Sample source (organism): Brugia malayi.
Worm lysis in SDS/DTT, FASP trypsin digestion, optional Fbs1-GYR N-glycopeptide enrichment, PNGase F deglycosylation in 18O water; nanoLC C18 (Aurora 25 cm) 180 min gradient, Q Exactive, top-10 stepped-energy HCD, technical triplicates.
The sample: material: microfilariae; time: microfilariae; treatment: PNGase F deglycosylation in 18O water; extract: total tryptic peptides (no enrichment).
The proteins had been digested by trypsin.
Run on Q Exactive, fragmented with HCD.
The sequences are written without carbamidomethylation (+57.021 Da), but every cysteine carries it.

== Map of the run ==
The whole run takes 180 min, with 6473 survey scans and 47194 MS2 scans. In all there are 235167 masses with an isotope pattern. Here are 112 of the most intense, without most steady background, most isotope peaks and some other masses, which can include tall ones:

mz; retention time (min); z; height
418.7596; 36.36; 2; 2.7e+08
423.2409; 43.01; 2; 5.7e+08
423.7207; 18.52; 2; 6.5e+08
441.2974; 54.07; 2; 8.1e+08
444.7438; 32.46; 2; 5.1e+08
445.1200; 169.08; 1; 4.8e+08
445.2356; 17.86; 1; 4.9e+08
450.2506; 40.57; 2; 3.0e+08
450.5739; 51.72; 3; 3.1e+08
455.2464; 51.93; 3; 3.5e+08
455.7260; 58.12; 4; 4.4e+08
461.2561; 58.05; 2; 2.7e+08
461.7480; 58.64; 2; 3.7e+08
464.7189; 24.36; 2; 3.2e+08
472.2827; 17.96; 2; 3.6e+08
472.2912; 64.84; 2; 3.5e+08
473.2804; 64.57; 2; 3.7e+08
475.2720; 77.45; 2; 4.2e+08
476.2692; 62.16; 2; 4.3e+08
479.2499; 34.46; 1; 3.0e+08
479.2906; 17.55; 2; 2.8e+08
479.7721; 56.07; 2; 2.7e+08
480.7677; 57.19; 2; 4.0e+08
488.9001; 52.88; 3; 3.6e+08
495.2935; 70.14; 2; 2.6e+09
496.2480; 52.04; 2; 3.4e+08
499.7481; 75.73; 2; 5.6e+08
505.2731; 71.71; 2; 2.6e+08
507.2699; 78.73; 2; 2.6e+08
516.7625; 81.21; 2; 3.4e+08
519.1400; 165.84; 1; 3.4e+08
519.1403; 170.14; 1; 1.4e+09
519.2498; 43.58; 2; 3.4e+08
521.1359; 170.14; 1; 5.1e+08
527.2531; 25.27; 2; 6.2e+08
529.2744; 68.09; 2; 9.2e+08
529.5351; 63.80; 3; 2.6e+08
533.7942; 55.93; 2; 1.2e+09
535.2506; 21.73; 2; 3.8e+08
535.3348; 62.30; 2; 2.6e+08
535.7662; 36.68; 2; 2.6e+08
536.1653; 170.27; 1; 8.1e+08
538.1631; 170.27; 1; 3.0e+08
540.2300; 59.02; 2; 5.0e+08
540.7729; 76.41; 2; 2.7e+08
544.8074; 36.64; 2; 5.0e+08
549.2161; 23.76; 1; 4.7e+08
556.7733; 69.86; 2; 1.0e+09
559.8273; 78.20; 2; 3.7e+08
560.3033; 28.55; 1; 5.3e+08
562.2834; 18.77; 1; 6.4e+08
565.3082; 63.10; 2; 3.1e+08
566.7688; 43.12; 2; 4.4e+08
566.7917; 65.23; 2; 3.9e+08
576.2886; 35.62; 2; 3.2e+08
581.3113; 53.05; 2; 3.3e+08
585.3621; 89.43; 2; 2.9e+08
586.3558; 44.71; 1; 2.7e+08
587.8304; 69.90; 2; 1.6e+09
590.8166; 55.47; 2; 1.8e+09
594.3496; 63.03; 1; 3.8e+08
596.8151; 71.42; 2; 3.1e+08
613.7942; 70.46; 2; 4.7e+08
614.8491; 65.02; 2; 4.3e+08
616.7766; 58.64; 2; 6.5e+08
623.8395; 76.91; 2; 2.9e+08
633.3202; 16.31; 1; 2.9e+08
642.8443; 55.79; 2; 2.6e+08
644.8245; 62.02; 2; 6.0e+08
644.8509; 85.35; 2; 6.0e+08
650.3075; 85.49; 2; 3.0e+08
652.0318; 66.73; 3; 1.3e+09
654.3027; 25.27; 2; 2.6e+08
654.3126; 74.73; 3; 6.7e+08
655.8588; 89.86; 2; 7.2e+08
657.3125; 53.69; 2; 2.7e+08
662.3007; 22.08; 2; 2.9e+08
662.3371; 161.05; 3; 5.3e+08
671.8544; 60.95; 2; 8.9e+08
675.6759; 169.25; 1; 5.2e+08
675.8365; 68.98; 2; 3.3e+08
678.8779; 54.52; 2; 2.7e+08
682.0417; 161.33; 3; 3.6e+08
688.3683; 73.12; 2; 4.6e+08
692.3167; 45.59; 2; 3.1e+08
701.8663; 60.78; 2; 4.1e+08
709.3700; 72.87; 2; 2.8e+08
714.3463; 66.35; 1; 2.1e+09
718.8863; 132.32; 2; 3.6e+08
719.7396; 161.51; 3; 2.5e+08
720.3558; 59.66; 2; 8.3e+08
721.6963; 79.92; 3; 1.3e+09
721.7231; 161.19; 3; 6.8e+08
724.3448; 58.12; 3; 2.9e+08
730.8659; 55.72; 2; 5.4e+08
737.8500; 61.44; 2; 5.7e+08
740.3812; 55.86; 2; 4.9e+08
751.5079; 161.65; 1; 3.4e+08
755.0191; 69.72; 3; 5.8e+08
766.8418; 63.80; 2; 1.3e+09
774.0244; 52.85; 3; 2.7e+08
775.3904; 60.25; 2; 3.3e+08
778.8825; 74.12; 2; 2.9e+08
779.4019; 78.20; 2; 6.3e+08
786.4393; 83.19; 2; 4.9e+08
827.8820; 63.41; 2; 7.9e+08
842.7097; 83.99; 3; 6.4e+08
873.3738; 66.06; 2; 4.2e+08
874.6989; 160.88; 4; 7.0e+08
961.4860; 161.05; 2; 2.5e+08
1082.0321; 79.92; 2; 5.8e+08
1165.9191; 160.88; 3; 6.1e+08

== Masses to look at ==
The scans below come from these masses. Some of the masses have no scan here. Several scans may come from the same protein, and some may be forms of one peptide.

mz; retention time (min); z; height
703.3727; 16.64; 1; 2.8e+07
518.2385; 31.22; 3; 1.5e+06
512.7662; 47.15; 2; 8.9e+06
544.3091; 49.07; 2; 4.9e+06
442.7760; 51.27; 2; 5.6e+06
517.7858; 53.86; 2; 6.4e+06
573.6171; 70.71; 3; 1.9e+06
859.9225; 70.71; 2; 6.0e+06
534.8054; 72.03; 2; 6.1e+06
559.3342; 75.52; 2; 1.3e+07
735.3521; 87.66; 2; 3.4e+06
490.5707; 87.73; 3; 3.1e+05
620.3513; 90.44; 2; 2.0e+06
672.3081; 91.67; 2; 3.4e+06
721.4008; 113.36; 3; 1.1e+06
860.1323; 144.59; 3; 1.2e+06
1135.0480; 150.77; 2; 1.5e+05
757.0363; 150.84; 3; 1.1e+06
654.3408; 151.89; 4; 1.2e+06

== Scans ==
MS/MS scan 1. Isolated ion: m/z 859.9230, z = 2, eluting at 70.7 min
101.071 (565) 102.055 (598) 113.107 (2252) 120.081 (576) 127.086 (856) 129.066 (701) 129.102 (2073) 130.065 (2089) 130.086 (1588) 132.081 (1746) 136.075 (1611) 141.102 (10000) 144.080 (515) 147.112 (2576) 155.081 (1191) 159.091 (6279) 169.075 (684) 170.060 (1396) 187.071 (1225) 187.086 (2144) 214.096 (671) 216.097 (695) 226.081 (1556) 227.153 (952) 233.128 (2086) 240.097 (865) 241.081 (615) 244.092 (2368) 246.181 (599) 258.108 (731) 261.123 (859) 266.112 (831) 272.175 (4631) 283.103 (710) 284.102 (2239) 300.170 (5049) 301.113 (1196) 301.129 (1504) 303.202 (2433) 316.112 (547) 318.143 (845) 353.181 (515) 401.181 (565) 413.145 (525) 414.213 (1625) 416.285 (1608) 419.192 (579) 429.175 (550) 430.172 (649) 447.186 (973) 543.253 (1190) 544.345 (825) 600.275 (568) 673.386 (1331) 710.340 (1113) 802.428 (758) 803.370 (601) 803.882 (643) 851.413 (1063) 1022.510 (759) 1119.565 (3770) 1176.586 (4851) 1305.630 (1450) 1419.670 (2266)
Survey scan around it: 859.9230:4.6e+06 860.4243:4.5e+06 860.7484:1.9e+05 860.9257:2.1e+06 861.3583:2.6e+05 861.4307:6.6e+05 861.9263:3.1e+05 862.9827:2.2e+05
Peptide: IWNEGPYGEEQLGVK, 99%
Peak identities:
101.071 (565) [imm(Q)] 102.055 (598) [imm(E)] 113.107 (2252) [unknown] 120.081 (576) [unknown] 127.086 (856) [int. GP-CO] 129.066 (701) [unknown] 129.102 (2073) [y1-H2O] 130.065 (2089) [unknown] 130.086 (1588) [y1-NH3] 132.081 (1746) [unknown] 136.075 (1611) [imm(Y)] 141.102 (10000) [unknown] 144.080 (515) [unknown] 147.112 (2576) [y1] 155.081 (1191) [int. GP] 159.091 (6279) [imm(W)] 169.075 (684) [unknown] 170.060 (1396) [unknown] 187.071 (1225) [int. EG] 187.086 (2144) [unknown] 214.096 (671) [unknown] 216.097 (695) [int. NE-CO] 226.081 (1556) [int. NE-H2O] 227.153 (952) [unknown] 233.128 (2086) [int. PY-CO] 240.097 (865) [int. EQ-H2O] 241.081 (615) [unknown] 244.092 (2368) [int. NE] 246.181 (599) [y2] 258.108 (731) [int. EQ] 261.123 (859) [int. PY] 266.112 (831) [unknown] 272.175 (4631) [a2] 283.103 (710) [int. NEG-H2O] 284.102 (2239) [unknown] 300.170 (5049) [b2] 301.113 (1196) [int. NEG] 301.129 (1504) [int. WN] 303.202 (2433) [y3] 316.112 (547) [int. GEE] 318.143 (845) [int. GPY] 353.181 (515) [unknown] 401.181 (565) [unknown] 413.145 (525) [unknown] 414.213 (1625) [b3] 416.285 (1608) [y4] 419.192 (579) [unknown] 429.175 (550) [unknown] 430.172 (649) [int. WNE] 447.186 (973) [int. EGPY] 543.253 (1190) [b4] 544.345 (825) [y5] 600.275 (568) [b5] 673.386 (1331) [y6] 710.340 (1113) [y13^2] 802.428 (758) [y7] 803.370 (601) [unknown] 803.882 (643) [unknown] 851.413 (1063) [parent-NH3^2] 1022.510 (759) [y9] 1119.565 (3770) [y10] 1176.586 (4851) [y11] 1305.630 (1450) [y12] 1419.670 (2266) [y13]

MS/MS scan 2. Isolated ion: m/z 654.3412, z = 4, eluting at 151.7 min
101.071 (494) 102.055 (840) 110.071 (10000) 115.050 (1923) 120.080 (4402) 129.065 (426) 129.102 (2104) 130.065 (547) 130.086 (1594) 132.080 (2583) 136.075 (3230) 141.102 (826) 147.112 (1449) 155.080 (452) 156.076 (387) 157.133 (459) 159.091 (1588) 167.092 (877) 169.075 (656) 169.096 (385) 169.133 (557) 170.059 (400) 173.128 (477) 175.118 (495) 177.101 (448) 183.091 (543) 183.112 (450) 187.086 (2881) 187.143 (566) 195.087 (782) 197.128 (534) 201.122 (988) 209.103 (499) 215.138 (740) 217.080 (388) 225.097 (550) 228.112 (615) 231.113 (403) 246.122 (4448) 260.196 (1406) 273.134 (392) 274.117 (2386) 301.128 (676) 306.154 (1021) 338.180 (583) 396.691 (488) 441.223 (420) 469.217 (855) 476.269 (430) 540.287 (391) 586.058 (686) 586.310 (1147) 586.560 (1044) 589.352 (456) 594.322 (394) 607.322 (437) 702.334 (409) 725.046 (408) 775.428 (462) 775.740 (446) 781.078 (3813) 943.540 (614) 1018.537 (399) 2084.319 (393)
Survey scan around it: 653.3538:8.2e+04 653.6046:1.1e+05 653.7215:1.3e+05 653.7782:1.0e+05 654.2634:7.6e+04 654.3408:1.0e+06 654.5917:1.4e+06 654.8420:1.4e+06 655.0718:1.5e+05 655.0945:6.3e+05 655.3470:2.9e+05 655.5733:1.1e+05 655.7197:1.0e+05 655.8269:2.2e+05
Peptide: SWPAHYVSHLIGHEGPGSLLSELK, 90%
Peak identities:
101.071 (494) [unknown] 102.055 (840) [imm(E)] 110.071 (10000) [imm(H)] 115.050 (1923) [unknown] 120.080 (4402) [unknown] 129.065 (426) [unknown] 129.102 (2104) [y1-H2O] 130.065 (547) [unknown] 130.086 (1594) [y1-NH3] 132.080 (2583) [unknown] 136.075 (3230) [imm(Y)] 141.102 (826) [int. PA-CO] 147.112 (1449) [y1] 155.080 (452) [int. GP] 156.076 (387) [unknown] 157.133 (459) [unknown] 159.091 (1588) [imm(W)] 167.092 (877) [int. GH-CO] 169.075 (656) [unknown] 169.096 (385) [int. PA] 169.133 (557) [unknown] 170.059 (400) [unknown] 173.128 (477) [int. SL-CO] 175.118 (495) [unknown] 177.101 (448) [unknown] 183.091 (543) [unknown] 183.112 (450) [int. SL-H2O] 187.086 (2881) [unknown] 187.143 (566) [unknown] 195.087 (782) [int. GH] 197.128 (534) [unknown] 201.122 (988) [int. SL] 209.103 (499) [int. AH] 215.138 (740) [unknown] 217.080 (388) [int. SE] 225.097 (550) [int. SH] 228.112 (615) [unknown] 231.113 (403) [unknown] 246.122 (4448) [a2] 260.196 (1406) [y2] 273.134 (392) [int. HY-CO] 274.117 (2386) [b2] 301.128 (676) [int. HY] 306.154 (1021) [int. PAH] 338.180 (583) [int. SHL] 396.691 (488) [unknown] 441.223 (420) [unknown] 469.217 (855) [int. PAHY] 476.269 (430) [y4] 540.287 (391) [unknown] 586.058 (686) [y22^4] 586.310 (1147) [y22^4 isotope] 586.560 (1044) [y22^4 2nd isotope] 589.352 (456) [y5] 594.322 (394) [unknown] 607.322 (437) [unknown] 702.334 (409) [unknown] 725.046 (408) [y20^3] 775.428 (462) [y15^2] 775.740 (446) [unknown] 781.078 (3813) [y22^3] 943.540 (614) [y9] 1018.537 (399) [y19^2] 2084.319 (393) [unknown]

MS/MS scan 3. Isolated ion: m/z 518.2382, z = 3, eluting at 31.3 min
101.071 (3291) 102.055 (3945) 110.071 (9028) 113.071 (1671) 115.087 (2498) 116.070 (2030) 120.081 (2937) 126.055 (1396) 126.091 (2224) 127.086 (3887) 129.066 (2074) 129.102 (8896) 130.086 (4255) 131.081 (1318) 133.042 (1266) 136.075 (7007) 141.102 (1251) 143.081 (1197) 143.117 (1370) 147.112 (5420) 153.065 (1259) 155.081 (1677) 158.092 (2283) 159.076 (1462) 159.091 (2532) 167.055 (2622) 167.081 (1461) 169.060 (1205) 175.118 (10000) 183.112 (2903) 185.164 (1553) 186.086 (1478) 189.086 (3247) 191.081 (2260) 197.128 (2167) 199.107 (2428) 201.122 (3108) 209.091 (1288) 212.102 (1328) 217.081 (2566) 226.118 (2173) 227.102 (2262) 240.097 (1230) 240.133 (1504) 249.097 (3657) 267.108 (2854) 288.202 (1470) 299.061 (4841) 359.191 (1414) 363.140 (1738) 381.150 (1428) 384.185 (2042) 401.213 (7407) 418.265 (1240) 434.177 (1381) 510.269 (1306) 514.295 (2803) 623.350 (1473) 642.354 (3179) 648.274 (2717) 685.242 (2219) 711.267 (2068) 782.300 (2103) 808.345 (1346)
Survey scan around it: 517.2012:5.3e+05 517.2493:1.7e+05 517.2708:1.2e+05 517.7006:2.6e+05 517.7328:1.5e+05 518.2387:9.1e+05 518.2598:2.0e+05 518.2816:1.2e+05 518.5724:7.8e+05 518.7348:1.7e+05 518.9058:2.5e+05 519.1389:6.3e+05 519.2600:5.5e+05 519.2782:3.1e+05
Peptide: EHNASGDAEQLPER, 99%
Peak identities:
101.071 (3291) [imm(Q)] 102.055 (3945) [a1] 110.071 (9028) [imm(H)] 113.071 (1671) [unknown] 115.087 (2498) [unknown] 116.070 (2030) [unknown] 120.081 (2937) [unknown] 126.055 (1396) [unknown] 126.091 (2224) [unknown] 127.086 (3887) [unknown] 129.066 (2074) [unknown] 129.102 (8896) [unknown] 130.086 (4255) [unknown] 131.081 (1318) [unknown] 133.042 (1266) [unknown] 136.075 (7007) [unknown] 141.102 (1251) [unknown] 143.081 (1197) [unknown] 143.117 (1370) [unknown] 147.112 (5420) [unknown] 153.065 (1259) [unknown] 155.081 (1677) [unknown] 158.092 (2283) [y1-NH3] 159.076 (1462) [unknown] 159.091 (2532) [unknown] 167.055 (2622) [unknown] 167.081 (1461) [unknown] 169.060 (1205) [unknown] 175.118 (10000) [y1] 183.112 (2903) [unknown] 185.164 (1553) [unknown] 186.086 (1478) [unknown] 189.086 (3247) [unknown] 191.081 (2260) [b3^2] 197.128 (2167) [unknown] 199.107 (2428) [unknown] 201.122 (3108) [unknown] 209.091 (1288) [unknown] 212.102 (1328) [unknown] 217.081 (2566) [unknown] 226.118 (2173) [unknown] 227.102 (2262) [unknown] 240.097 (1230) [unknown] 240.133 (1504) [unknown] 249.097 (3657) [b2-H2O] 267.108 (2854) [b2] 288.202 (1470) [unknown] 299.061 (4841) [unknown] 359.191 (1414) [unknown] 363.140 (1738) [b3-H2O] 381.150 (1428) [b3] 384.185 (2042) [y3-NH3] 401.213 (7407) [y3] 418.265 (1240) [unknown] 434.177 (1381) [b4-H2O] 510.269 (1306) [unknown] 514.295 (2803) [y4] 623.350 (1473) [unknown] 642.354 (3179) [y5] 648.274 (2717) [unknown] 685.242 (2219) [unknown] 711.267 (2068) [b7] 782.300 (2103) [b8] 808.345 (1346) [unknown]

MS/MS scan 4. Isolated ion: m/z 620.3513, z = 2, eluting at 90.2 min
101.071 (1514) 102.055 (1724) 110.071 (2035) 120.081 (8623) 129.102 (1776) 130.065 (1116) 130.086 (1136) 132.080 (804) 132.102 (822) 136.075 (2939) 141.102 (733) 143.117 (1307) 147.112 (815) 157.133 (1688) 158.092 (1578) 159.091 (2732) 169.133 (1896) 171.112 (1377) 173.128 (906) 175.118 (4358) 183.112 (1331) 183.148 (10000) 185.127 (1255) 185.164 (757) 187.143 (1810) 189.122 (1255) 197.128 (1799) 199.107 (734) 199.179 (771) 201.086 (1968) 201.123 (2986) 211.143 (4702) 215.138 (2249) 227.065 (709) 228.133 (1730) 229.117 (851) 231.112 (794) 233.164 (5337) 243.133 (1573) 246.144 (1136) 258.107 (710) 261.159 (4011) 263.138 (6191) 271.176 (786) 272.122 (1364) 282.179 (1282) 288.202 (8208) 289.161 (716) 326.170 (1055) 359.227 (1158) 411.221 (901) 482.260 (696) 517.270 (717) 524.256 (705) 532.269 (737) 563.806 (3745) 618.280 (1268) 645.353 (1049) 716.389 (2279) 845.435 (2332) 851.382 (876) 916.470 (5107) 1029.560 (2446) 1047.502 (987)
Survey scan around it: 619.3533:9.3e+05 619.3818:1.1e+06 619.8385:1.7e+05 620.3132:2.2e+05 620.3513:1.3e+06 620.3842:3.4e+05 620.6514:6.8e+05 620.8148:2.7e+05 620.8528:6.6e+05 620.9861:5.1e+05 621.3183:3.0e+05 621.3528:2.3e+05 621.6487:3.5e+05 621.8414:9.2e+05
Peptide: IPIAEAIEDLR, 99%
Peak identities:
101.071 (1514) [unknown] 102.055 (1724) [imm(E)] 110.071 (2035) [unknown] 120.081 (8623) [unknown] 129.102 (1776) [unknown] 130.065 (1116) [unknown] 130.086 (1136) [unknown] 132.080 (804) [unknown] 132.102 (822) [unknown] 136.075 (2939) [unknown] 141.102 (733) [unknown] 143.117 (1307) [unknown] 147.112 (815) [unknown] 157.133 (1688) [unknown] 158.092 (1578) [y1-NH3] 159.091 (2732) [unknown] 169.133 (1896) [unknown] 171.112 (1377) [unknown] 173.128 (906) [unknown] 175.118 (4358) [y1] 183.112 (1331) [unknown] 183.148 (10000) [a2] 185.127 (1255) [unknown] 185.164 (757) [unknown] 187.143 (1810) [unknown] 189.122 (1255) [unknown] 197.128 (1799) [unknown] 199.107 (734) [unknown] 199.179 (771) [unknown] 201.086 (1968) [unknown] 201.123 (2986) [unknown] 211.143 (4702) [b2] 215.138 (2249) [unknown] 227.065 (709) [unknown] 228.133 (1730) [unknown] 229.117 (851) [unknown] 231.112 (794) [unknown] 233.164 (5337) [unknown] 243.133 (1573) [unknown] 246.144 (1136) [unknown] 258.107 (710) [unknown] 261.159 (4011) [unknown] 263.138 (6191) [unknown] 271.176 (786) [y2-NH3] 272.122 (1364) [int. AEA] 282.179 (1282) [int. PIA] 288.202 (8208) [y2] 289.161 (716) [unknown] 326.170 (1055) [unknown] 359.227 (1158) [unknown] 411.221 (901) [int. PIAE] 482.260 (696) [int. PIAEA] 517.270 (717) [unknown] 524.256 (705) [unknown] 532.269 (737) [y4] 563.806 (3745) [y10^2] 618.280 (1268) [unknown] 645.353 (1049) [y5] 716.389 (2279) [y6] 845.435 (2332) [y7] 851.382 (876) [unknown] 916.470 (5107) [y8] 1029.560 (2446) [y9] 1047.502 (987) [unknown]

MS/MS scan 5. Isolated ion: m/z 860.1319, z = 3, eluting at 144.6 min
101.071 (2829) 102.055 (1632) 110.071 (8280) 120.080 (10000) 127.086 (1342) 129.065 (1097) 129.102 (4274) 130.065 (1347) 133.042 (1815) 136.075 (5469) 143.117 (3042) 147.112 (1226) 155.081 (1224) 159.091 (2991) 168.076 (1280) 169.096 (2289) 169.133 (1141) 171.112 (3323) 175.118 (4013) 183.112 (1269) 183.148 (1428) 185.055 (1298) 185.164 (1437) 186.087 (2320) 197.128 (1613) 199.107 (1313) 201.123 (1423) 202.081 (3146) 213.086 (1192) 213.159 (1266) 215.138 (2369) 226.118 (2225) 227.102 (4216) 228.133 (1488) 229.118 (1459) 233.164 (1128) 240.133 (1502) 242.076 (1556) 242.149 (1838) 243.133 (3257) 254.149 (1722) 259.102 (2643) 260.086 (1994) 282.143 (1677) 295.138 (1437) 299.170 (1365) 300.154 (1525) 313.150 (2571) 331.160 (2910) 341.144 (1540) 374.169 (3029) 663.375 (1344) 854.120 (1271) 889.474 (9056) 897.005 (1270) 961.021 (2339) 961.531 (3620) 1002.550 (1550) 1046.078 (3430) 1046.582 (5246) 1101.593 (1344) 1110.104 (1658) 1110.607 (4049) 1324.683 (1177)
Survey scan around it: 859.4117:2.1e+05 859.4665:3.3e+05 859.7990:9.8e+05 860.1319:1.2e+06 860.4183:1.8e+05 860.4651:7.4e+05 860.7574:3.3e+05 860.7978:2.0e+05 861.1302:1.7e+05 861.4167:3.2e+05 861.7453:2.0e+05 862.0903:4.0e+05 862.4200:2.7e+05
Peptide: SNGVQGIELLIQGQHIPEFIVER at M+2, 65% / SN(+0.98)GVQGIELLIQGQHIPEFIVER at M+1, 15% / SNGVQGIELLIQ(+0.98)GQHIPEFIVER at M+1, 5% / SNGVQ(+0.98)GIELLIQGQHIPEFIVER at M+1, 5%
Peak identities, taking the likeliest candidate:
101.071 (2829) [imm(Q)] 102.055 (1632) [imm(E)] 110.071 (8280) [imm(H)] 120.080 (10000) [imm(F)] 127.086 (1342) [unknown] 129.065 (1097) [unknown] 129.102 (4274) [unknown] 130.065 (1347) [unknown] 133.042 (1815) [unknown] 136.075 (5469) [unknown] 143.117 (3042) [unknown] 147.112 (1226) [unknown] 155.081 (1224) [unknown] 159.091 (2991) [unknown] 168.076 (1280) [unknown] 169.096 (2289) [unknown] 169.133 (1141) [unknown] 171.112 (3323) [unknown] 175.118 (4013) [y1] 183.112 (1269) [unknown] 183.148 (1428) [unknown] 185.055 (1298) [b2-NH3] 185.164 (1437) [unknown] 186.087 (2320) [unknown] 197.128 (1613) [unknown] 199.107 (1313) [unknown] 201.123 (1423) [unknown] 202.081 (3146) [b2] 213.086 (1192) [unknown] 213.159 (1266) [unknown] 215.138 (2369) [unknown] 226.118 (2225) [unknown] 227.102 (4216) [unknown] 228.133 (1488) [unknown] 229.118 (1459) [unknown] 233.164 (1128) [unknown] 240.133 (1502) [unknown] 242.076 (1556) [b3-NH3] 242.149 (1838) [unknown] 243.133 (3257) [unknown] 254.149 (1722) [unknown] 259.102 (2643) [b3] 260.086 (1994) [unknown] 282.143 (1677) [int. GIE-H2O] 295.138 (1437) [unknown] 299.170 (1365) [int. QGI] 300.154 (1525) [int. GIE] 313.150 (2571) [unknown] 331.160 (2910) [unknown] 341.144 (1540) [b4-NH3] 374.169 (3029) [int. PEF] 663.375 (1344) [y5] 854.120 (1271) [unknown] 889.474 (9056) [y7] 897.005 (1270) [unknown] 961.021 (2339) [y16^2] 961.531 (3620) [y16^2 isotope] 1002.550 (1550) [y8] 1046.078 (3430) [y18^2] 1046.582 (5246) [y18^2 isotope] 1101.593 (1344) [y19-NH3^2] 1110.104 (1658) [y19^2] 1110.607 (4049) [y19^2 isotope] 1324.683 (1177) [y11]

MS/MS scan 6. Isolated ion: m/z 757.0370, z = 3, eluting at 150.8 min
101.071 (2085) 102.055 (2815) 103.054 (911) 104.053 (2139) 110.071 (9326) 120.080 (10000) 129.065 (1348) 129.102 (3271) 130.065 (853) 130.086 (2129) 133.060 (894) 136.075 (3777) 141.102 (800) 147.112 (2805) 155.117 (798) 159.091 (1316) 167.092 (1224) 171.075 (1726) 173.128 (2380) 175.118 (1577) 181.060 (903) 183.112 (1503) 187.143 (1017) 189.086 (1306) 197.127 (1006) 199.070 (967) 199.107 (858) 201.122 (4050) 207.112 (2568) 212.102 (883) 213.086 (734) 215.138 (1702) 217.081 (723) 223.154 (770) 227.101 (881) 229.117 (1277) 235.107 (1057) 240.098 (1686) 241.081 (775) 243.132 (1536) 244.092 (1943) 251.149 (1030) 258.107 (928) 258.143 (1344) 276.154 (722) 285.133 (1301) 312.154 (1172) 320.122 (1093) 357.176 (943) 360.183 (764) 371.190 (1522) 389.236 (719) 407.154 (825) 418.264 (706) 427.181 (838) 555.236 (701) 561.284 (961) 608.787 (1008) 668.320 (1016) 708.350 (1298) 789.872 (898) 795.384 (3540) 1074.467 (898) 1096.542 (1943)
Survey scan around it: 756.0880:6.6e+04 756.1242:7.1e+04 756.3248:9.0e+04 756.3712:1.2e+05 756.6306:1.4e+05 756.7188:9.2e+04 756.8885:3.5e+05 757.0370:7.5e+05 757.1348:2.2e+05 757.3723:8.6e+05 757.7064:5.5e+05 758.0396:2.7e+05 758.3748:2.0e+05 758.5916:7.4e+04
Peptide: ESLDQLEQMVTSLSFGDIEK, 90%
Peak identities:
101.071 (2085) [imm(Q)] 102.055 (2815) [a1] 103.054 (911) [unknown] 104.053 (2139) [imm(M)] 110.071 (9326) [unknown] 120.080 (10000) [imm(F)] 129.065 (1348) [unknown] 129.102 (3271) [y1-H2O] 130.065 (853) [y2-NH3^2] 130.086 (2129) [y1-NH3] 133.060 (894) [unknown] 136.075 (3777) [unknown] 141.102 (800) [unknown] 147.112 (2805) [y1] 155.117 (798) [unknown] 159.091 (1316) [unknown] 167.092 (1224) [unknown] 171.075 (1726) [unknown] 173.128 (2380) [unknown] 175.118 (1577) [unknown] 181.060 (903) [unknown] 183.112 (1503) [unknown] 187.143 (1017) [unknown] 189.086 (1306) [a2] 197.127 (1006) [unknown] 199.070 (967) [b2-H2O] 199.107 (858) [unknown] 201.122 (4050) [unknown] 207.112 (2568) [unknown] 212.102 (883) [unknown] 213.086 (734) [unknown] 215.138 (1702) [unknown] 217.081 (723) [b2] 223.154 (770) [unknown] 227.101 (881) [unknown] 229.117 (1277) [unknown] 235.107 (1057) [unknown] 240.098 (1686) [unknown] 241.081 (775) [unknown] 243.132 (1536) [unknown] 244.092 (1943) [unknown] 251.149 (1030) [unknown] 258.107 (928) [unknown] 258.143 (1344) [y2-H2O] 276.154 (722) [y2] 285.133 (1301) [unknown] 312.154 (1172) [b3-H2O] 320.122 (1093) [int. FGD] 357.176 (943) [int. LDQ] 360.183 (764) [unknown] 371.190 (1522) [int. QLE] 389.236 (719) [y3] 407.154 (825) [int. SFGD] 418.264 (706) [unknown] 427.181 (838) [b4-H2O] 555.236 (701) [b5-H2O] 561.284 (961) [y5] 608.787 (1008) [unknown] 668.320 (1016) [b6-H2O] 708.350 (1298) [y6] 789.872 (898) [unknown] 795.384 (3540) [y7] 1074.467 (898) [b9] 1096.542 (1943) [y10]

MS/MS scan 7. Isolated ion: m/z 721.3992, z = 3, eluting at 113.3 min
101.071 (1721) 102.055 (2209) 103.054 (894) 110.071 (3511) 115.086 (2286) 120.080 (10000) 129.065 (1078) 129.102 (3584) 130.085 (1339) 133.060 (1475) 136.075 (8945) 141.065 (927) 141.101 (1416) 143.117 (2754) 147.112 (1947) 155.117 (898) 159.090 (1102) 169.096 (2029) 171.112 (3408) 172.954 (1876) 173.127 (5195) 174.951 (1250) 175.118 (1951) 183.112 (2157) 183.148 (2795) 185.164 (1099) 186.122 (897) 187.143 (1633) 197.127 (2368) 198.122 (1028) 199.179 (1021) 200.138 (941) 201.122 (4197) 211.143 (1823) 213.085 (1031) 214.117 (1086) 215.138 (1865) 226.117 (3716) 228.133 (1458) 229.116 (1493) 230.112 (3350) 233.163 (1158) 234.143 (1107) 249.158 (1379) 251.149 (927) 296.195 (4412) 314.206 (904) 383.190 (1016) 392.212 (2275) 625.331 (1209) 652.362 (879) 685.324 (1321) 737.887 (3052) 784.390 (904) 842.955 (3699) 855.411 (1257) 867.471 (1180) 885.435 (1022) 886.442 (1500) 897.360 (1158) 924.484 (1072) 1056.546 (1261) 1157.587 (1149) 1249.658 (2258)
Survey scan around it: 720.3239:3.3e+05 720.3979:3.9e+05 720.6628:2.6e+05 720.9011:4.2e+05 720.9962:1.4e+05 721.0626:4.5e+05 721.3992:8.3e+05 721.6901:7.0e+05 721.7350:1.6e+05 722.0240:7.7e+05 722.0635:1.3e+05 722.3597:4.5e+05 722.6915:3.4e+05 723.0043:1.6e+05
Peptide: LSLYPLPQPAVDINQHISR at M+1, 90%
Peak identities:
101.071 (1721) [imm(Q)] 102.055 (2209) [unknown] 103.054 (894) [unknown] 110.071 (3511) [imm(H)] 115.086 (2286) [unknown] 120.080 (10000) [unknown] 129.065 (1078) [unknown] 129.102 (3584) [unknown] 130.085 (1339) [unknown] 133.060 (1475) [unknown] 136.075 (8945) [imm(Y)] 141.065 (927) [unknown] 141.101 (1416) [unknown] 143.117 (2754) [unknown] 147.112 (1947) [unknown] 155.117 (898) [unknown] 159.090 (1102) [unknown] 169.096 (2029) [unknown] 171.112 (3408) [unknown] 172.954 (1876) [unknown] 173.127 (5195) [a2] 174.951 (1250) [unknown] 175.118 (1951) [y1] 183.112 (2157) [b2-H2O] 183.148 (2795) [unknown] 185.164 (1099) [unknown] 186.122 (897) [unknown] 187.143 (1633) [unknown] 197.127 (2368) [unknown] 198.122 (1028) [unknown] 199.179 (1021) [unknown] 200.138 (941) [unknown] 201.122 (4197) [b2] 211.143 (1823) [unknown] 213.085 (1031) [unknown] 214.117 (1086) [unknown] 215.138 (1865) [unknown] 226.117 (3716) [unknown] 228.133 (1458) [unknown] 229.116 (1493) [unknown] 230.112 (3350) [unknown] 233.163 (1158) [unknown] 234.143 (1107) [unknown] 249.158 (1379) [unknown] 251.149 (927) [unknown] 296.195 (4412) [b3-H2O] 314.206 (904) [b3] 383.190 (1016) [int. PAVD] 392.212 (2275) [unknown] 625.331 (1209) [y11^2] 652.362 (879) [unknown] 685.324 (1321) [unknown] 737.887 (3052) [y13^2] 784.390 (904) [unknown] 842.955 (3699) [y15^2] 855.411 (1257) [unknown] 867.471 (1180) [y7] 885.435 (1022) [unknown] 886.442 (1500) [unknown] 897.360 (1158) [unknown] 924.484 (1072) [y16^2] 1056.546 (1261) [unknown] 1157.587 (1149) [unknown] 1249.658 (2258) [y11]

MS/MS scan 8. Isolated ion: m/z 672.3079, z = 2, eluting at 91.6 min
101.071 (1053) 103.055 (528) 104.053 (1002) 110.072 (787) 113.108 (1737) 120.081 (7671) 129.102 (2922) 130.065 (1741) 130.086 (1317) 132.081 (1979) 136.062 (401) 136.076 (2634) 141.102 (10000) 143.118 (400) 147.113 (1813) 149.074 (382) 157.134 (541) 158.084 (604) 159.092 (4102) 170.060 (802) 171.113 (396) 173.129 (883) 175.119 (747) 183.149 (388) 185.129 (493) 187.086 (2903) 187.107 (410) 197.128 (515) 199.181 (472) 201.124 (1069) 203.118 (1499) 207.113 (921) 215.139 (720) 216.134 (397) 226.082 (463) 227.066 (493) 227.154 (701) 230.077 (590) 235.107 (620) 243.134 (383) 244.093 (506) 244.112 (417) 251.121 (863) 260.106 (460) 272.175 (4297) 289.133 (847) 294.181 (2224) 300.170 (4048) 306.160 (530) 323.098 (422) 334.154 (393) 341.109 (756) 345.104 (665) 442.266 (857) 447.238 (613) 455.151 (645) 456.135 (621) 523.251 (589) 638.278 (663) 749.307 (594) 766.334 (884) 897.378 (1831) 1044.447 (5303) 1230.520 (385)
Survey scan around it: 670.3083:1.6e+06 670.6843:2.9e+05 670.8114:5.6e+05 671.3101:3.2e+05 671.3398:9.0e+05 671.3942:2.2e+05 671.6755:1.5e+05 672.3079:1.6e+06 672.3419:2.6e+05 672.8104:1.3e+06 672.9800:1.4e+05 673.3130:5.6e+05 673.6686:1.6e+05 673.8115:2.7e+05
Peptide: LWFMQDNDFK, 99%
Peak identities:
101.071 (1053) [imm(Q)] 103.055 (528) [unknown] 104.053 (1002) [imm(M)] 110.072 (787) [unknown] 113.108 (1737) [unknown] 120.081 (7671) [imm(F)] 129.102 (2922) [y1-H2O] 130.065 (1741) [unknown] 130.086 (1317) [y1-NH3] 132.081 (1979) [unknown] 136.062 (401) [unknown] 136.076 (2634) [unknown] 141.102 (10000) [unknown] 143.118 (400) [unknown] 147.113 (1813) [y1] 149.074 (382) [unknown] 157.134 (541) [unknown] 158.084 (604) [unknown] 159.092 (4102) [imm(W)] 170.060 (802) [unknown] 171.113 (396) [unknown] 173.129 (883) [unknown] 175.119 (747) [unknown] 183.149 (388) [unknown] 185.129 (493) [unknown] 187.086 (2903) [unknown] 187.107 (410) [unknown] 197.128 (515) [unknown] 199.181 (472) [unknown] 201.124 (1069) [unknown] 203.118 (1499) [unknown] 207.113 (921) [unknown] 215.139 (720) [unknown] 216.134 (397) [unknown] 226.082 (463) [unknown] 227.066 (493) [unknown] 227.154 (701) [unknown] 230.077 (590) [int. DN] 235.107 (620) [unknown] 243.134 (383) [unknown] 244.093 (506) [int. QD] 244.112 (417) [unknown] 251.121 (863) [unknown] 260.106 (460) [int. MQ] 272.175 (4297) [a2] 289.133 (847) [unknown] 294.181 (2224) [y2] 300.170 (4048) [b2] 306.160 (530) [int. WF-CO] 323.098 (422) [unknown] 334.154 (393) [int. WF] 341.109 (756) [unknown] 345.104 (665) [int. DND] 442.266 (857) [unknown] 447.238 (613) [b3] 455.151 (645) [unknown] 456.135 (621) [unknown] 523.251 (589) [y4] 638.278 (663) [y5] 749.307 (594) [y6-NH3] 766.334 (884) [y6] 897.378 (1831) [y7] 1044.447 (5303) [y8] 1230.520 (385) [y9]

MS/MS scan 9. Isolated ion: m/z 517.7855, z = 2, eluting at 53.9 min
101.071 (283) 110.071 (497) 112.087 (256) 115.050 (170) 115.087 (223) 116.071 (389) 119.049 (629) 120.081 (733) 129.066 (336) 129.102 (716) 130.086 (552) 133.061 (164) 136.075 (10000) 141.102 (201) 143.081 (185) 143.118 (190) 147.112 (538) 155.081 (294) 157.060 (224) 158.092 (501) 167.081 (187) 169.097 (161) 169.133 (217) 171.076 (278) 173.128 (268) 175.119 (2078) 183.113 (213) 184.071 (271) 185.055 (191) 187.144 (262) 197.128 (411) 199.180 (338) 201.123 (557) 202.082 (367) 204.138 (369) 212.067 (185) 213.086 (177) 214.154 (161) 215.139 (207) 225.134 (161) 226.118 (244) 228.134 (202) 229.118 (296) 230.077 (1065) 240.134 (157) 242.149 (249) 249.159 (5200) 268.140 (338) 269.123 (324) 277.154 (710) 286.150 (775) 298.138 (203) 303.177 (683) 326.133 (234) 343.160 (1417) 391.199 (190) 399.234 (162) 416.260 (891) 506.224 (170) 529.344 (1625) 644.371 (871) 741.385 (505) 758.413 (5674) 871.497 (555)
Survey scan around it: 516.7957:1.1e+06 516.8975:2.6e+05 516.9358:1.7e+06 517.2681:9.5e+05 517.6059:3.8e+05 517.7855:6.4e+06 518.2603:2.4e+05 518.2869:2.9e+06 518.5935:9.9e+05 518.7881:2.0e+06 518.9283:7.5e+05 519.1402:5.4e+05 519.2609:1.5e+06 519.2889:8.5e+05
Peptide: YINDLIQR, 99%
Peak identities:
101.071 (283) [imm(Q)] 110.071 (497) [unknown] 112.087 (256) [imm(R-NH3)] 115.050 (170) [unknown] 115.087 (223) [unknown] 116.071 (389) [unknown] 119.049 (629) [unknown] 120.081 (733) [unknown] 129.066 (336) [unknown] 129.102 (716) [unknown] 130.086 (552) [unknown] 133.061 (164) [unknown] 136.075 (10000) [imm(Y)] 141.102 (201) [unknown] 143.081 (185) [unknown] 143.118 (190) [unknown] 147.112 (538) [unknown] 155.081 (294) [unknown] 157.060 (224) [unknown] 158.092 (501) [y1-NH3] 167.081 (187) [unknown] 169.097 (161) [unknown] 169.133 (217) [unknown] 171.076 (278) [unknown] 173.128 (268) [unknown] 175.119 (2078) [y1] 183.113 (213) [unknown] 184.071 (271) [unknown] 185.055 (191) [unknown] 187.144 (262) [unknown] 197.128 (411) [unknown] 199.180 (338) [unknown] 201.123 (557) [int. DL-CO] 202.082 (367) [int. ND-CO] 204.138 (369) [unknown] 212.067 (185) [unknown] 213.086 (177) [unknown] 214.154 (161) [int. IQ-CO] 215.139 (207) [unknown] 225.134 (161) [unknown] 226.118 (244) [unknown] 228.134 (202) [int. IN] 229.118 (296) [int. DL] 230.077 (1065) [int. ND] 240.134 (157) [unknown] 242.149 (249) [int. IQ] 249.159 (5200) [a2] 268.140 (338) [unknown] 269.123 (324) [unknown] 277.154 (710) [b2] 286.150 (775) [y2-NH3] 298.138 (203) [unknown] 303.177 (683) [y2] 326.133 (234) [unknown] 343.160 (1417) [int. IND] 391.199 (190) [b3] 399.234 (162) [y3-NH3] 416.260 (891) [y3] 506.224 (170) [b4] 529.344 (1625) [y4] 644.371 (871) [y5] 741.385 (505) [y6-NH3] 758.413 (5674) [y6] 871.497 (555) [y7]

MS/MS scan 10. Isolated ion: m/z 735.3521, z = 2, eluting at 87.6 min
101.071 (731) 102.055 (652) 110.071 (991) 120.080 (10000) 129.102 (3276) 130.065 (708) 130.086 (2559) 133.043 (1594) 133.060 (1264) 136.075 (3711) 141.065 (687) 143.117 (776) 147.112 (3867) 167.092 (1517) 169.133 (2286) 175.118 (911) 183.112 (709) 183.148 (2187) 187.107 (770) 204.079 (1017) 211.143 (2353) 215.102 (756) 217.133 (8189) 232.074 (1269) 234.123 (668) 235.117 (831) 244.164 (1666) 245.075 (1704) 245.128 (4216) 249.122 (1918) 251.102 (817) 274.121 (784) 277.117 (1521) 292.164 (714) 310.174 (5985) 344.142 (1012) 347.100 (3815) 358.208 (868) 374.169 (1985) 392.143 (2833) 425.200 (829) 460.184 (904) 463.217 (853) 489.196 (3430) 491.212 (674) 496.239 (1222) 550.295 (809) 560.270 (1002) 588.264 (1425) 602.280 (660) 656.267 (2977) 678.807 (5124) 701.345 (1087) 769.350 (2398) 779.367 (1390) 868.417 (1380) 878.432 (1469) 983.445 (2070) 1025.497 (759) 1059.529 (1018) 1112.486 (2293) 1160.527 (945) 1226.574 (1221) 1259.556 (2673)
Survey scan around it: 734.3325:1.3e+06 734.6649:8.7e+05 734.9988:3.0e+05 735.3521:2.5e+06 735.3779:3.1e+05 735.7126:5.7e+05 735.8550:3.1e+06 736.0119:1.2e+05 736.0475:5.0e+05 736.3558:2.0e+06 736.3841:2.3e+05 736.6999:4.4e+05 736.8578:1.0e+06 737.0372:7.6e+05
Peptide: IPFEDVICADYK, 99%
Peak identities:
101.071 (731) [unknown] 102.055 (652) [imm(E)] 110.071 (991) [unknown] 120.080 (10000) [imm(F)] 129.102 (3276) [y1-H2O] 130.065 (708) [unknown] 130.086 (2559) [y1-NH3] 133.043 (1594) [imm(C(cam))] 133.060 (1264) [unknown] 136.075 (3711) [imm(Y)] 141.065 (687) [unknown] 143.117 (776) [unknown] 147.112 (3867) [y1] 167.092 (1517) [unknown] 169.133 (2286) [unknown] 175.118 (911) [unknown] 183.112 (709) [unknown] 183.148 (2187) [a2] 187.107 (770) [int. DV-CO] 204.079 (1017) [int. CA-CO] 211.143 (2353) [b2] 215.102 (756) [int. DV] 217.133 (8189) [int. PF-CO] 232.074 (1269) [int. CA] 234.123 (668) [unknown] 235.117 (831) [unknown] 244.164 (1666) [unknown] 245.075 (1704) [int. ED] 245.128 (4216) [int. PF] 249.122 (1918) [int. FE-CO] 251.102 (817) [unknown] 274.121 (784) [int. IC] 277.117 (1521) [int. FE] 292.164 (714) [y2-H2O] 310.174 (5985) [y2] 344.142 (1012) [int. EDV] 347.100 (3815) [int. CAD] 358.208 (868) [b3] 374.169 (1985) [int. PFE] 392.143 (2833) [int. FED] 425.200 (829) [y3] 460.184 (904) [int. ICAD] 463.217 (853) [unknown] 489.196 (3430) [int. PFED] 491.212 (674) [int. FEDV] 496.239 (1222) [y4] 550.295 (809) [unknown] 560.270 (1002) [unknown] 588.264 (1425) [int. PFEDV] 602.280 (660) [b5] 656.267 (2977) [y5] 678.807 (5124) [y11^2] 701.345 (1087) [b6] 769.350 (2398) [y6] 779.367 (1390) [unknown] 868.417 (1380) [y7] 878.432 (1469) [unknown] 983.445 (2070) [y8] 1025.497 (759) [unknown] 1059.529 (1018) [unknown] 1112.486 (2293) [y9] 1160.527 (945) [b10] 1226.574 (1221) [unknown] 1259.556 (2673) [y10]

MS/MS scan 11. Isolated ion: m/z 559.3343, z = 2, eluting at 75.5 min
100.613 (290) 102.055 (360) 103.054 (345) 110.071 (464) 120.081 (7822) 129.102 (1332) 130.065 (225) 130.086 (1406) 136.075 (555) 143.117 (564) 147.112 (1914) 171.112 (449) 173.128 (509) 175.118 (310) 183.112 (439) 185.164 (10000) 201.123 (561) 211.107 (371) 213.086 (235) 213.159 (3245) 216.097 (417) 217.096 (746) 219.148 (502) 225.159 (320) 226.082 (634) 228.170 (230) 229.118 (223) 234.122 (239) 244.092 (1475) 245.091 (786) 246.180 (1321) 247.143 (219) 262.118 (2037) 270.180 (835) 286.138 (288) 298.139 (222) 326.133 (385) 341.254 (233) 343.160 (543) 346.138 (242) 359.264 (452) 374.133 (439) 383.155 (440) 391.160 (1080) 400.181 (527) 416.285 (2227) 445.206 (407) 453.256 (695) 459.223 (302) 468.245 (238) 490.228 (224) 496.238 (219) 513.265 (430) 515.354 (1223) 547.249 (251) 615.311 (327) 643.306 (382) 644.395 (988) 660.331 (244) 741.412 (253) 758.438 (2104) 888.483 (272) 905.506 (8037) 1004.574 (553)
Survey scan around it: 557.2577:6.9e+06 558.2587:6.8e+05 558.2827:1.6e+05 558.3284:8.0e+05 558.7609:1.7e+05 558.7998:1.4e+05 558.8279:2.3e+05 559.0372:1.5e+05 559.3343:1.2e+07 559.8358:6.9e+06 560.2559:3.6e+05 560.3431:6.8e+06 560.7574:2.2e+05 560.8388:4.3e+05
Peptide: LVFNEVGLVK, 99%
Peak identities:
100.613 (290) [unknown] 102.055 (360) [imm(E)] 103.054 (345) [unknown] 110.071 (464) [unknown] 120.081 (7822) [imm(F)] 129.102 (1332) [y1-H2O] 130.065 (225) [unknown] 130.086 (1406) [y1-NH3] 136.075 (555) [unknown] 143.117 (564) [int. GL-CO] 147.112 (1914) [y1] 171.112 (449) [int. GL] 173.128 (509) [unknown] 175.118 (310) [unknown] 183.112 (439) [unknown] 185.164 (10000) [a2] 201.123 (561) [int. EV-CO] 211.107 (371) [int. EV-H2O] 213.086 (235) [unknown] 213.159 (3245) [b2] 216.097 (417) [int. NE-CO] 217.096 (746) [unknown] 219.148 (502) [int. VF-CO] 225.159 (320) [unknown] 226.082 (634) [int. NE-H2O] 228.170 (230) [y2-H2O] 229.118 (223) [int. EV] 234.122 (239) [int. FN-CO] 244.092 (1475) [int. NE] 245.091 (786) [unknown] 246.180 (1321) [y2] 247.143 (219) [int. VF] 262.118 (2037) [int. FN] 270.180 (835) [int. VGL] 286.138 (288) [int. EVG] 298.139 (222) [unknown] 326.133 (385) [unknown] 341.254 (233) [y3-H2O] 343.160 (543) [int. NEV] 346.138 (242) [unknown] 359.264 (452) [y3] 374.133 (439) [unknown] 383.155 (440) [unknown] 391.160 (1080) [int. FNE] 400.181 (527) [int. NEVG] 416.285 (2227) [y4] 445.206 (407) [unknown] 453.256 (695) [y8^2] 459.223 (302) [unknown] 468.245 (238) [unknown] 490.228 (224) [int. VFNE] 496.238 (219) [unknown] 513.265 (430) [unknown] 515.354 (1223) [y5] 547.249 (251) [unknown] 615.311 (327) [unknown] 643.306 (382) [unknown] 644.395 (988) [y6] 660.331 (244) [unknown] 741.412 (253) [y7-NH3] 758.438 (2104) [y7] 888.483 (272) [y8-NH3] 905.506 (8037) [y8] 1004.574 (553) [y9]

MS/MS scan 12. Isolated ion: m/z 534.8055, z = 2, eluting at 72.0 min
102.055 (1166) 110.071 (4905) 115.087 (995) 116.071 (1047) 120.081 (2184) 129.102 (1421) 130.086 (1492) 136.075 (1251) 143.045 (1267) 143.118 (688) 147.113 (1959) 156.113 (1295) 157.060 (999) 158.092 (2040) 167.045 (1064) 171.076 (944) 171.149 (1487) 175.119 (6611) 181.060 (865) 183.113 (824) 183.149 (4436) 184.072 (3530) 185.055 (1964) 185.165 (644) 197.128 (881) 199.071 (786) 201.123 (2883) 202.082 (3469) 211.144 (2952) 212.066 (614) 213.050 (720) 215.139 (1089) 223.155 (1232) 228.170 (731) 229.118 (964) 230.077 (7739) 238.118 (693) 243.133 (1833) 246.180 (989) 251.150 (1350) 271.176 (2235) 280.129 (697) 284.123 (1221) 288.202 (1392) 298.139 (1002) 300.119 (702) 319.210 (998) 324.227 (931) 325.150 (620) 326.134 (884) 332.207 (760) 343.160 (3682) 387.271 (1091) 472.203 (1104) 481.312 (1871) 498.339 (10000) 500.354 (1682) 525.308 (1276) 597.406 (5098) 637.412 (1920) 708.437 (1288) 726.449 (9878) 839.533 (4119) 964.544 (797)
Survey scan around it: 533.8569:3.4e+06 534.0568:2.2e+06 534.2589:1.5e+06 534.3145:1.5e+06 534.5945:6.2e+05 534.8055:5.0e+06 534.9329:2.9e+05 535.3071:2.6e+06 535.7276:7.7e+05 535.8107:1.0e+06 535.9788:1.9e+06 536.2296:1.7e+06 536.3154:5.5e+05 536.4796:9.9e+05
Peptide: NDIEVPILR, 99%
Peak identities:
102.055 (1166) [imm(E)] 110.071 (4905) [unknown] 115.087 (995) [unknown] 116.071 (1047) [unknown] 120.081 (2184) [unknown] 129.102 (1421) [unknown] 130.086 (1492) [unknown] 136.075 (1251) [unknown] 143.045 (1267) [unknown] 143.118 (688) [unknown] 147.113 (1959) [unknown] 156.113 (1295) [unknown] 157.060 (999) [unknown] 158.092 (2040) [y1-NH3] 167.045 (1064) [unknown] 171.076 (944) [unknown] 171.149 (1487) [unknown] 175.119 (6611) [y1] 181.060 (865) [unknown] 183.113 (824) [unknown] 183.149 (4436) [int. PI-CO] 184.072 (3530) [unknown] 185.055 (1964) [unknown] 185.165 (644) [unknown] 197.128 (881) [int. VP] 199.071 (786) [unknown] 201.123 (2883) [int. DI-CO] 202.082 (3469) [a2] 211.144 (2952) [int. PI] 212.066 (614) [b2-H2O] 213.050 (720) [b2-NH3] 215.139 (1089) [int. IE-CO] 223.155 (1232) [unknown] 228.170 (731) [unknown] 229.118 (964) [int. DI] 230.077 (7739) [b2] 238.118 (693) [unknown] 243.133 (1833) [int. IE] 246.180 (989) [unknown] 251.150 (1350) [unknown] 271.176 (2235) [y2-NH3] 280.129 (697) [unknown] 284.123 (1221) [unknown] 288.202 (1392) [y2] 298.139 (1002) [unknown] 300.119 (702) [unknown] 319.210 (998) [unknown] 324.227 (931) [int. PIL] 325.150 (620) [b3-H2O] 326.134 (884) [b3-NH3] 332.207 (760) [unknown] 343.160 (3682) [b3] 387.271 (1091) [unknown] 472.203 (1104) [b4] 481.312 (1871) [y4-NH3] 498.339 (10000) [y4] 500.354 (1682) [unknown] 525.308 (1276) [unknown] 597.406 (5098) [y5] 637.412 (1920) [unknown] 708.437 (1288) [y6-H2O] 726.449 (9878) [y6] 839.533 (4119) [y7] 964.544 (797) [unknown]

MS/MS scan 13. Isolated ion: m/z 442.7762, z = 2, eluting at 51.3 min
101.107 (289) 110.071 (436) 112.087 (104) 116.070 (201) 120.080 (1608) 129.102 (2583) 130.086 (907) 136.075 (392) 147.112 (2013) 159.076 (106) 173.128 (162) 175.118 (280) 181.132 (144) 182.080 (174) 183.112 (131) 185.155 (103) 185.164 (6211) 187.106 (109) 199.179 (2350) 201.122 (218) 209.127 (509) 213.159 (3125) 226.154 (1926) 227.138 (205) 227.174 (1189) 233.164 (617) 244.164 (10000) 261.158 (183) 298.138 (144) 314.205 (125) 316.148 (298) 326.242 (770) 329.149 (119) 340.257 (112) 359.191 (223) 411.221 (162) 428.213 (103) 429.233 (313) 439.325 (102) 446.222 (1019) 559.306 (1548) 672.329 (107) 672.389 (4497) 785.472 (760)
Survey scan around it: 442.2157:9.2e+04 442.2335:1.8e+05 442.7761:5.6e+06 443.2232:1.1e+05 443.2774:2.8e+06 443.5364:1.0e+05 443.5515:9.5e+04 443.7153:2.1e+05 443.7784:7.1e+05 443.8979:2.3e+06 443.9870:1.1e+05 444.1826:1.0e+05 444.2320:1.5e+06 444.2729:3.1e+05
Peptide: VLLISDPK, 99%
Peak identities:
101.107 (289) [imm(K)] 110.071 (436) [unknown] 112.087 (104) [unknown] 116.070 (201) [unknown] 120.080 (1608) [unknown] 129.102 (2583) [y1-H2O] 130.086 (907) [y1-NH3] 136.075 (392) [unknown] 147.112 (2013) [y1] 159.076 (106) [unknown] 173.128 (162) [int. IS-CO] 175.118 (280) [unknown] 181.132 (144) [unknown] 182.080 (174) [unknown] 183.112 (131) [int. IS-H2O] 185.155 (103) [unknown] 185.164 (6211) [a2] 187.106 (109) [unknown] 199.179 (2350) [int. LL-CO] 201.122 (218) [int. IS] 209.127 (509) [unknown] 213.159 (3125) [b2] 226.154 (1926) [y2-H2O] 227.138 (205) [y2-NH3] 227.174 (1189) [int. LL] 233.164 (617) [unknown] 244.164 (10000) [y2] 261.158 (183) [unknown] 298.138 (144) [int. ISD-H2O] 314.205 (125) [int. LIS] 316.148 (298) [int. ISD] 326.242 (770) [b3] 329.149 (119) [unknown] 340.257 (112) [int. LLI] 359.191 (223) [y3] 411.221 (162) [unknown] 428.213 (103) [y4-H2O] 429.233 (313) [int. LISD] 439.325 (102) [b4] 446.222 (1019) [y4] 559.306 (1548) [y5] 672.329 (107) [unknown] 672.389 (4497) [y6] 785.472 (760) [y7]

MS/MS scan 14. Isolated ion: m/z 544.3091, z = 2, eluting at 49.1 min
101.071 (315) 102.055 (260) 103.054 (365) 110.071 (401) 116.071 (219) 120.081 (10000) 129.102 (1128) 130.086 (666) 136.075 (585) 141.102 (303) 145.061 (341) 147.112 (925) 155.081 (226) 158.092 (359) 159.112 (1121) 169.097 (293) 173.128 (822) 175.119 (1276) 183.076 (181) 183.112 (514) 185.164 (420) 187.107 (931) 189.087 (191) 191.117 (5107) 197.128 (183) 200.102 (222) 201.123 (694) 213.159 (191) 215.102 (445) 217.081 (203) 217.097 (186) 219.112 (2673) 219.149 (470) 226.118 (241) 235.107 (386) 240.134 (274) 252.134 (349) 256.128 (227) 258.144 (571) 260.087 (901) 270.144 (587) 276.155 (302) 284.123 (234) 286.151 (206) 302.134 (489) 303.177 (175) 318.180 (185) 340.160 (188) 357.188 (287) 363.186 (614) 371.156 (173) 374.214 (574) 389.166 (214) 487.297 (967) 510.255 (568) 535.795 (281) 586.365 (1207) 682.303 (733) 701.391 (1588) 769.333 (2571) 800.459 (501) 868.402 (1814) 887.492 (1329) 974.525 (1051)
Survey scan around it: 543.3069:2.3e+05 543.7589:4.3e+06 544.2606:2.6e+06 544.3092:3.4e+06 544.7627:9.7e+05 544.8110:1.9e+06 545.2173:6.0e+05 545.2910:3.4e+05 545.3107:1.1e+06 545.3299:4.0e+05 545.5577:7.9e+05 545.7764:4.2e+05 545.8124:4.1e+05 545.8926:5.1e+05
Peptide: ISSVDVIAQR, 99%
Peak identities:
101.071 (315) [imm(Q)] 102.055 (260) [unknown] 103.054 (365) [unknown] 110.071 (401) [unknown] 116.071 (219) [unknown] 120.081 (10000) [unknown] 129.102 (1128) [unknown] 130.086 (666) [unknown] 136.075 (585) [unknown] 141.102 (303) [unknown] 145.061 (341) [unknown] 147.112 (925) [unknown] 155.081 (226) [unknown] 158.092 (359) [y1-NH3] 159.112 (1121) [unknown] 169.097 (293) [unknown] 173.128 (822) [a2] 175.119 (1276) [y1] 183.076 (181) [unknown] 183.112 (514) [b2-H2O] 185.164 (420) [unknown] 187.107 (931) [unknown] 189.087 (191) [unknown] 191.117 (5107) [unknown] 197.128 (183) [unknown] 200.102 (222) [unknown] 201.123 (694) [b2] 213.159 (191) [unknown] 215.102 (445) [unknown] 217.081 (203) [unknown] 217.097 (186) [unknown] 219.112 (2673) [unknown] 219.149 (470) [unknown] 226.118 (241) [unknown] 235.107 (386) [unknown] 240.134 (274) [unknown] 252.134 (349) [unknown] 256.128 (227) [unknown] 258.144 (571) [unknown] 260.087 (901) [unknown] 270.144 (587) [b3-H2O] 276.155 (302) [unknown] 284.123 (234) [int. SVD-H2O] 286.151 (206) [y2-NH3] 302.134 (489) [int. SVD] 303.177 (175) [y2] 318.180 (185) [unknown] 340.160 (188) [unknown] 357.188 (287) [y3-NH3] 363.186 (614) [unknown] 371.156 (173) [unknown] 374.214 (574) [y3] 389.166 (214) [int. SSVD] 487.297 (967) [y4] 510.255 (568) [unknown] 535.795 (281) [parent-NH3^2] 586.365 (1207) [y5] 682.303 (733) [unknown] 701.391 (1588) [y6] 769.333 (2571) [unknown] 800.459 (501) [y7] 868.402 (1814) [unknown] 887.492 (1329) [y8] 974.525 (1051) [y9]
Probably mixed in: AFVSGDFSEK [z=2] - y1 147.112, b2 219.112, y2 276.155, b3 318.180, y3 363.186, y4 510.255, y6 682.303, y7 769.333, y8 868.402

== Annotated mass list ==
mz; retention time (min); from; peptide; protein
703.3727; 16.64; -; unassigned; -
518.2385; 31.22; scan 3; EHNASGDAEQLPER; Bm13793 (A0A0H5S100)
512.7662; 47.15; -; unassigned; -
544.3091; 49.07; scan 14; ISSVDVIAQR; Bm13793 (A0A0H5S100)
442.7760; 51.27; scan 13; VLLISDPK; Bm13793 (A0A0H5S100)
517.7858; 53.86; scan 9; YINDLIQR; Bm13793 (A0A0H5S100)
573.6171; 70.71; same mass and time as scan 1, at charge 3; IWNEGPYGEEQLGVK; Bm13793 (A0A0H5S100)
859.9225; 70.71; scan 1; IWNEGPYGEEQLGVK; Bm13793 (A0A0H5S100)
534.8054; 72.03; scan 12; NDIEVPILR; Bm13793 (A0A0H5S100)
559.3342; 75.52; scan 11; LVFNEVGLVK; Bm13793 (A0A0H5S100)
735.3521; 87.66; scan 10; IPFEDVICADYK; Bm13793 (A0A0H5S100)
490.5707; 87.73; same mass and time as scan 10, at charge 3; IPFEDVICADYK; Bm13793 (A0A0H5S100)
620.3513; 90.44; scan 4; IPIAEAIEDLR; Bma-dnc-2
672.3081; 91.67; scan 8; LWFMQDNDFK; Bm13793 (A0A0H5S100)
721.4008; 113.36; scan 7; LSLYPLPQPAVDINQHISR at M+1; Bm13793 (A0A0H5S100)
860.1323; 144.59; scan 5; SNGVQGIELLIQGQHIPEFIVER at M+2 (uncertain); Bm13793 (A0A0H5S100)
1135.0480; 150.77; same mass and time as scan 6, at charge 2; ESLDQLEQMVTSLSFGDIEK; Bm13793 (A0A0H5S100)
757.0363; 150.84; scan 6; ESLDQLEQMVTSLSFGDIEK; Bm13793 (A0A0H5S100)
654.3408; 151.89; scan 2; SWPAHYVSHLIGHEGPGSLLSELK; Bm13793 (A0A0H5S100)

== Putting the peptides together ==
- Scans 1, 2, 3, 5, 6, 7, 8, 9, 10, 11, 12, 13 and 14: 13 peptides of Bm13793 (Bm13793, A0A0H5S100). These scans cover residues 56-65, 90-97, 277-296, 303-317, 344-367, 409-418, 460-471, 577-586, 659-666, 858-880, 939-947, 990-1003 and 1014-1032 of its 1040 residues.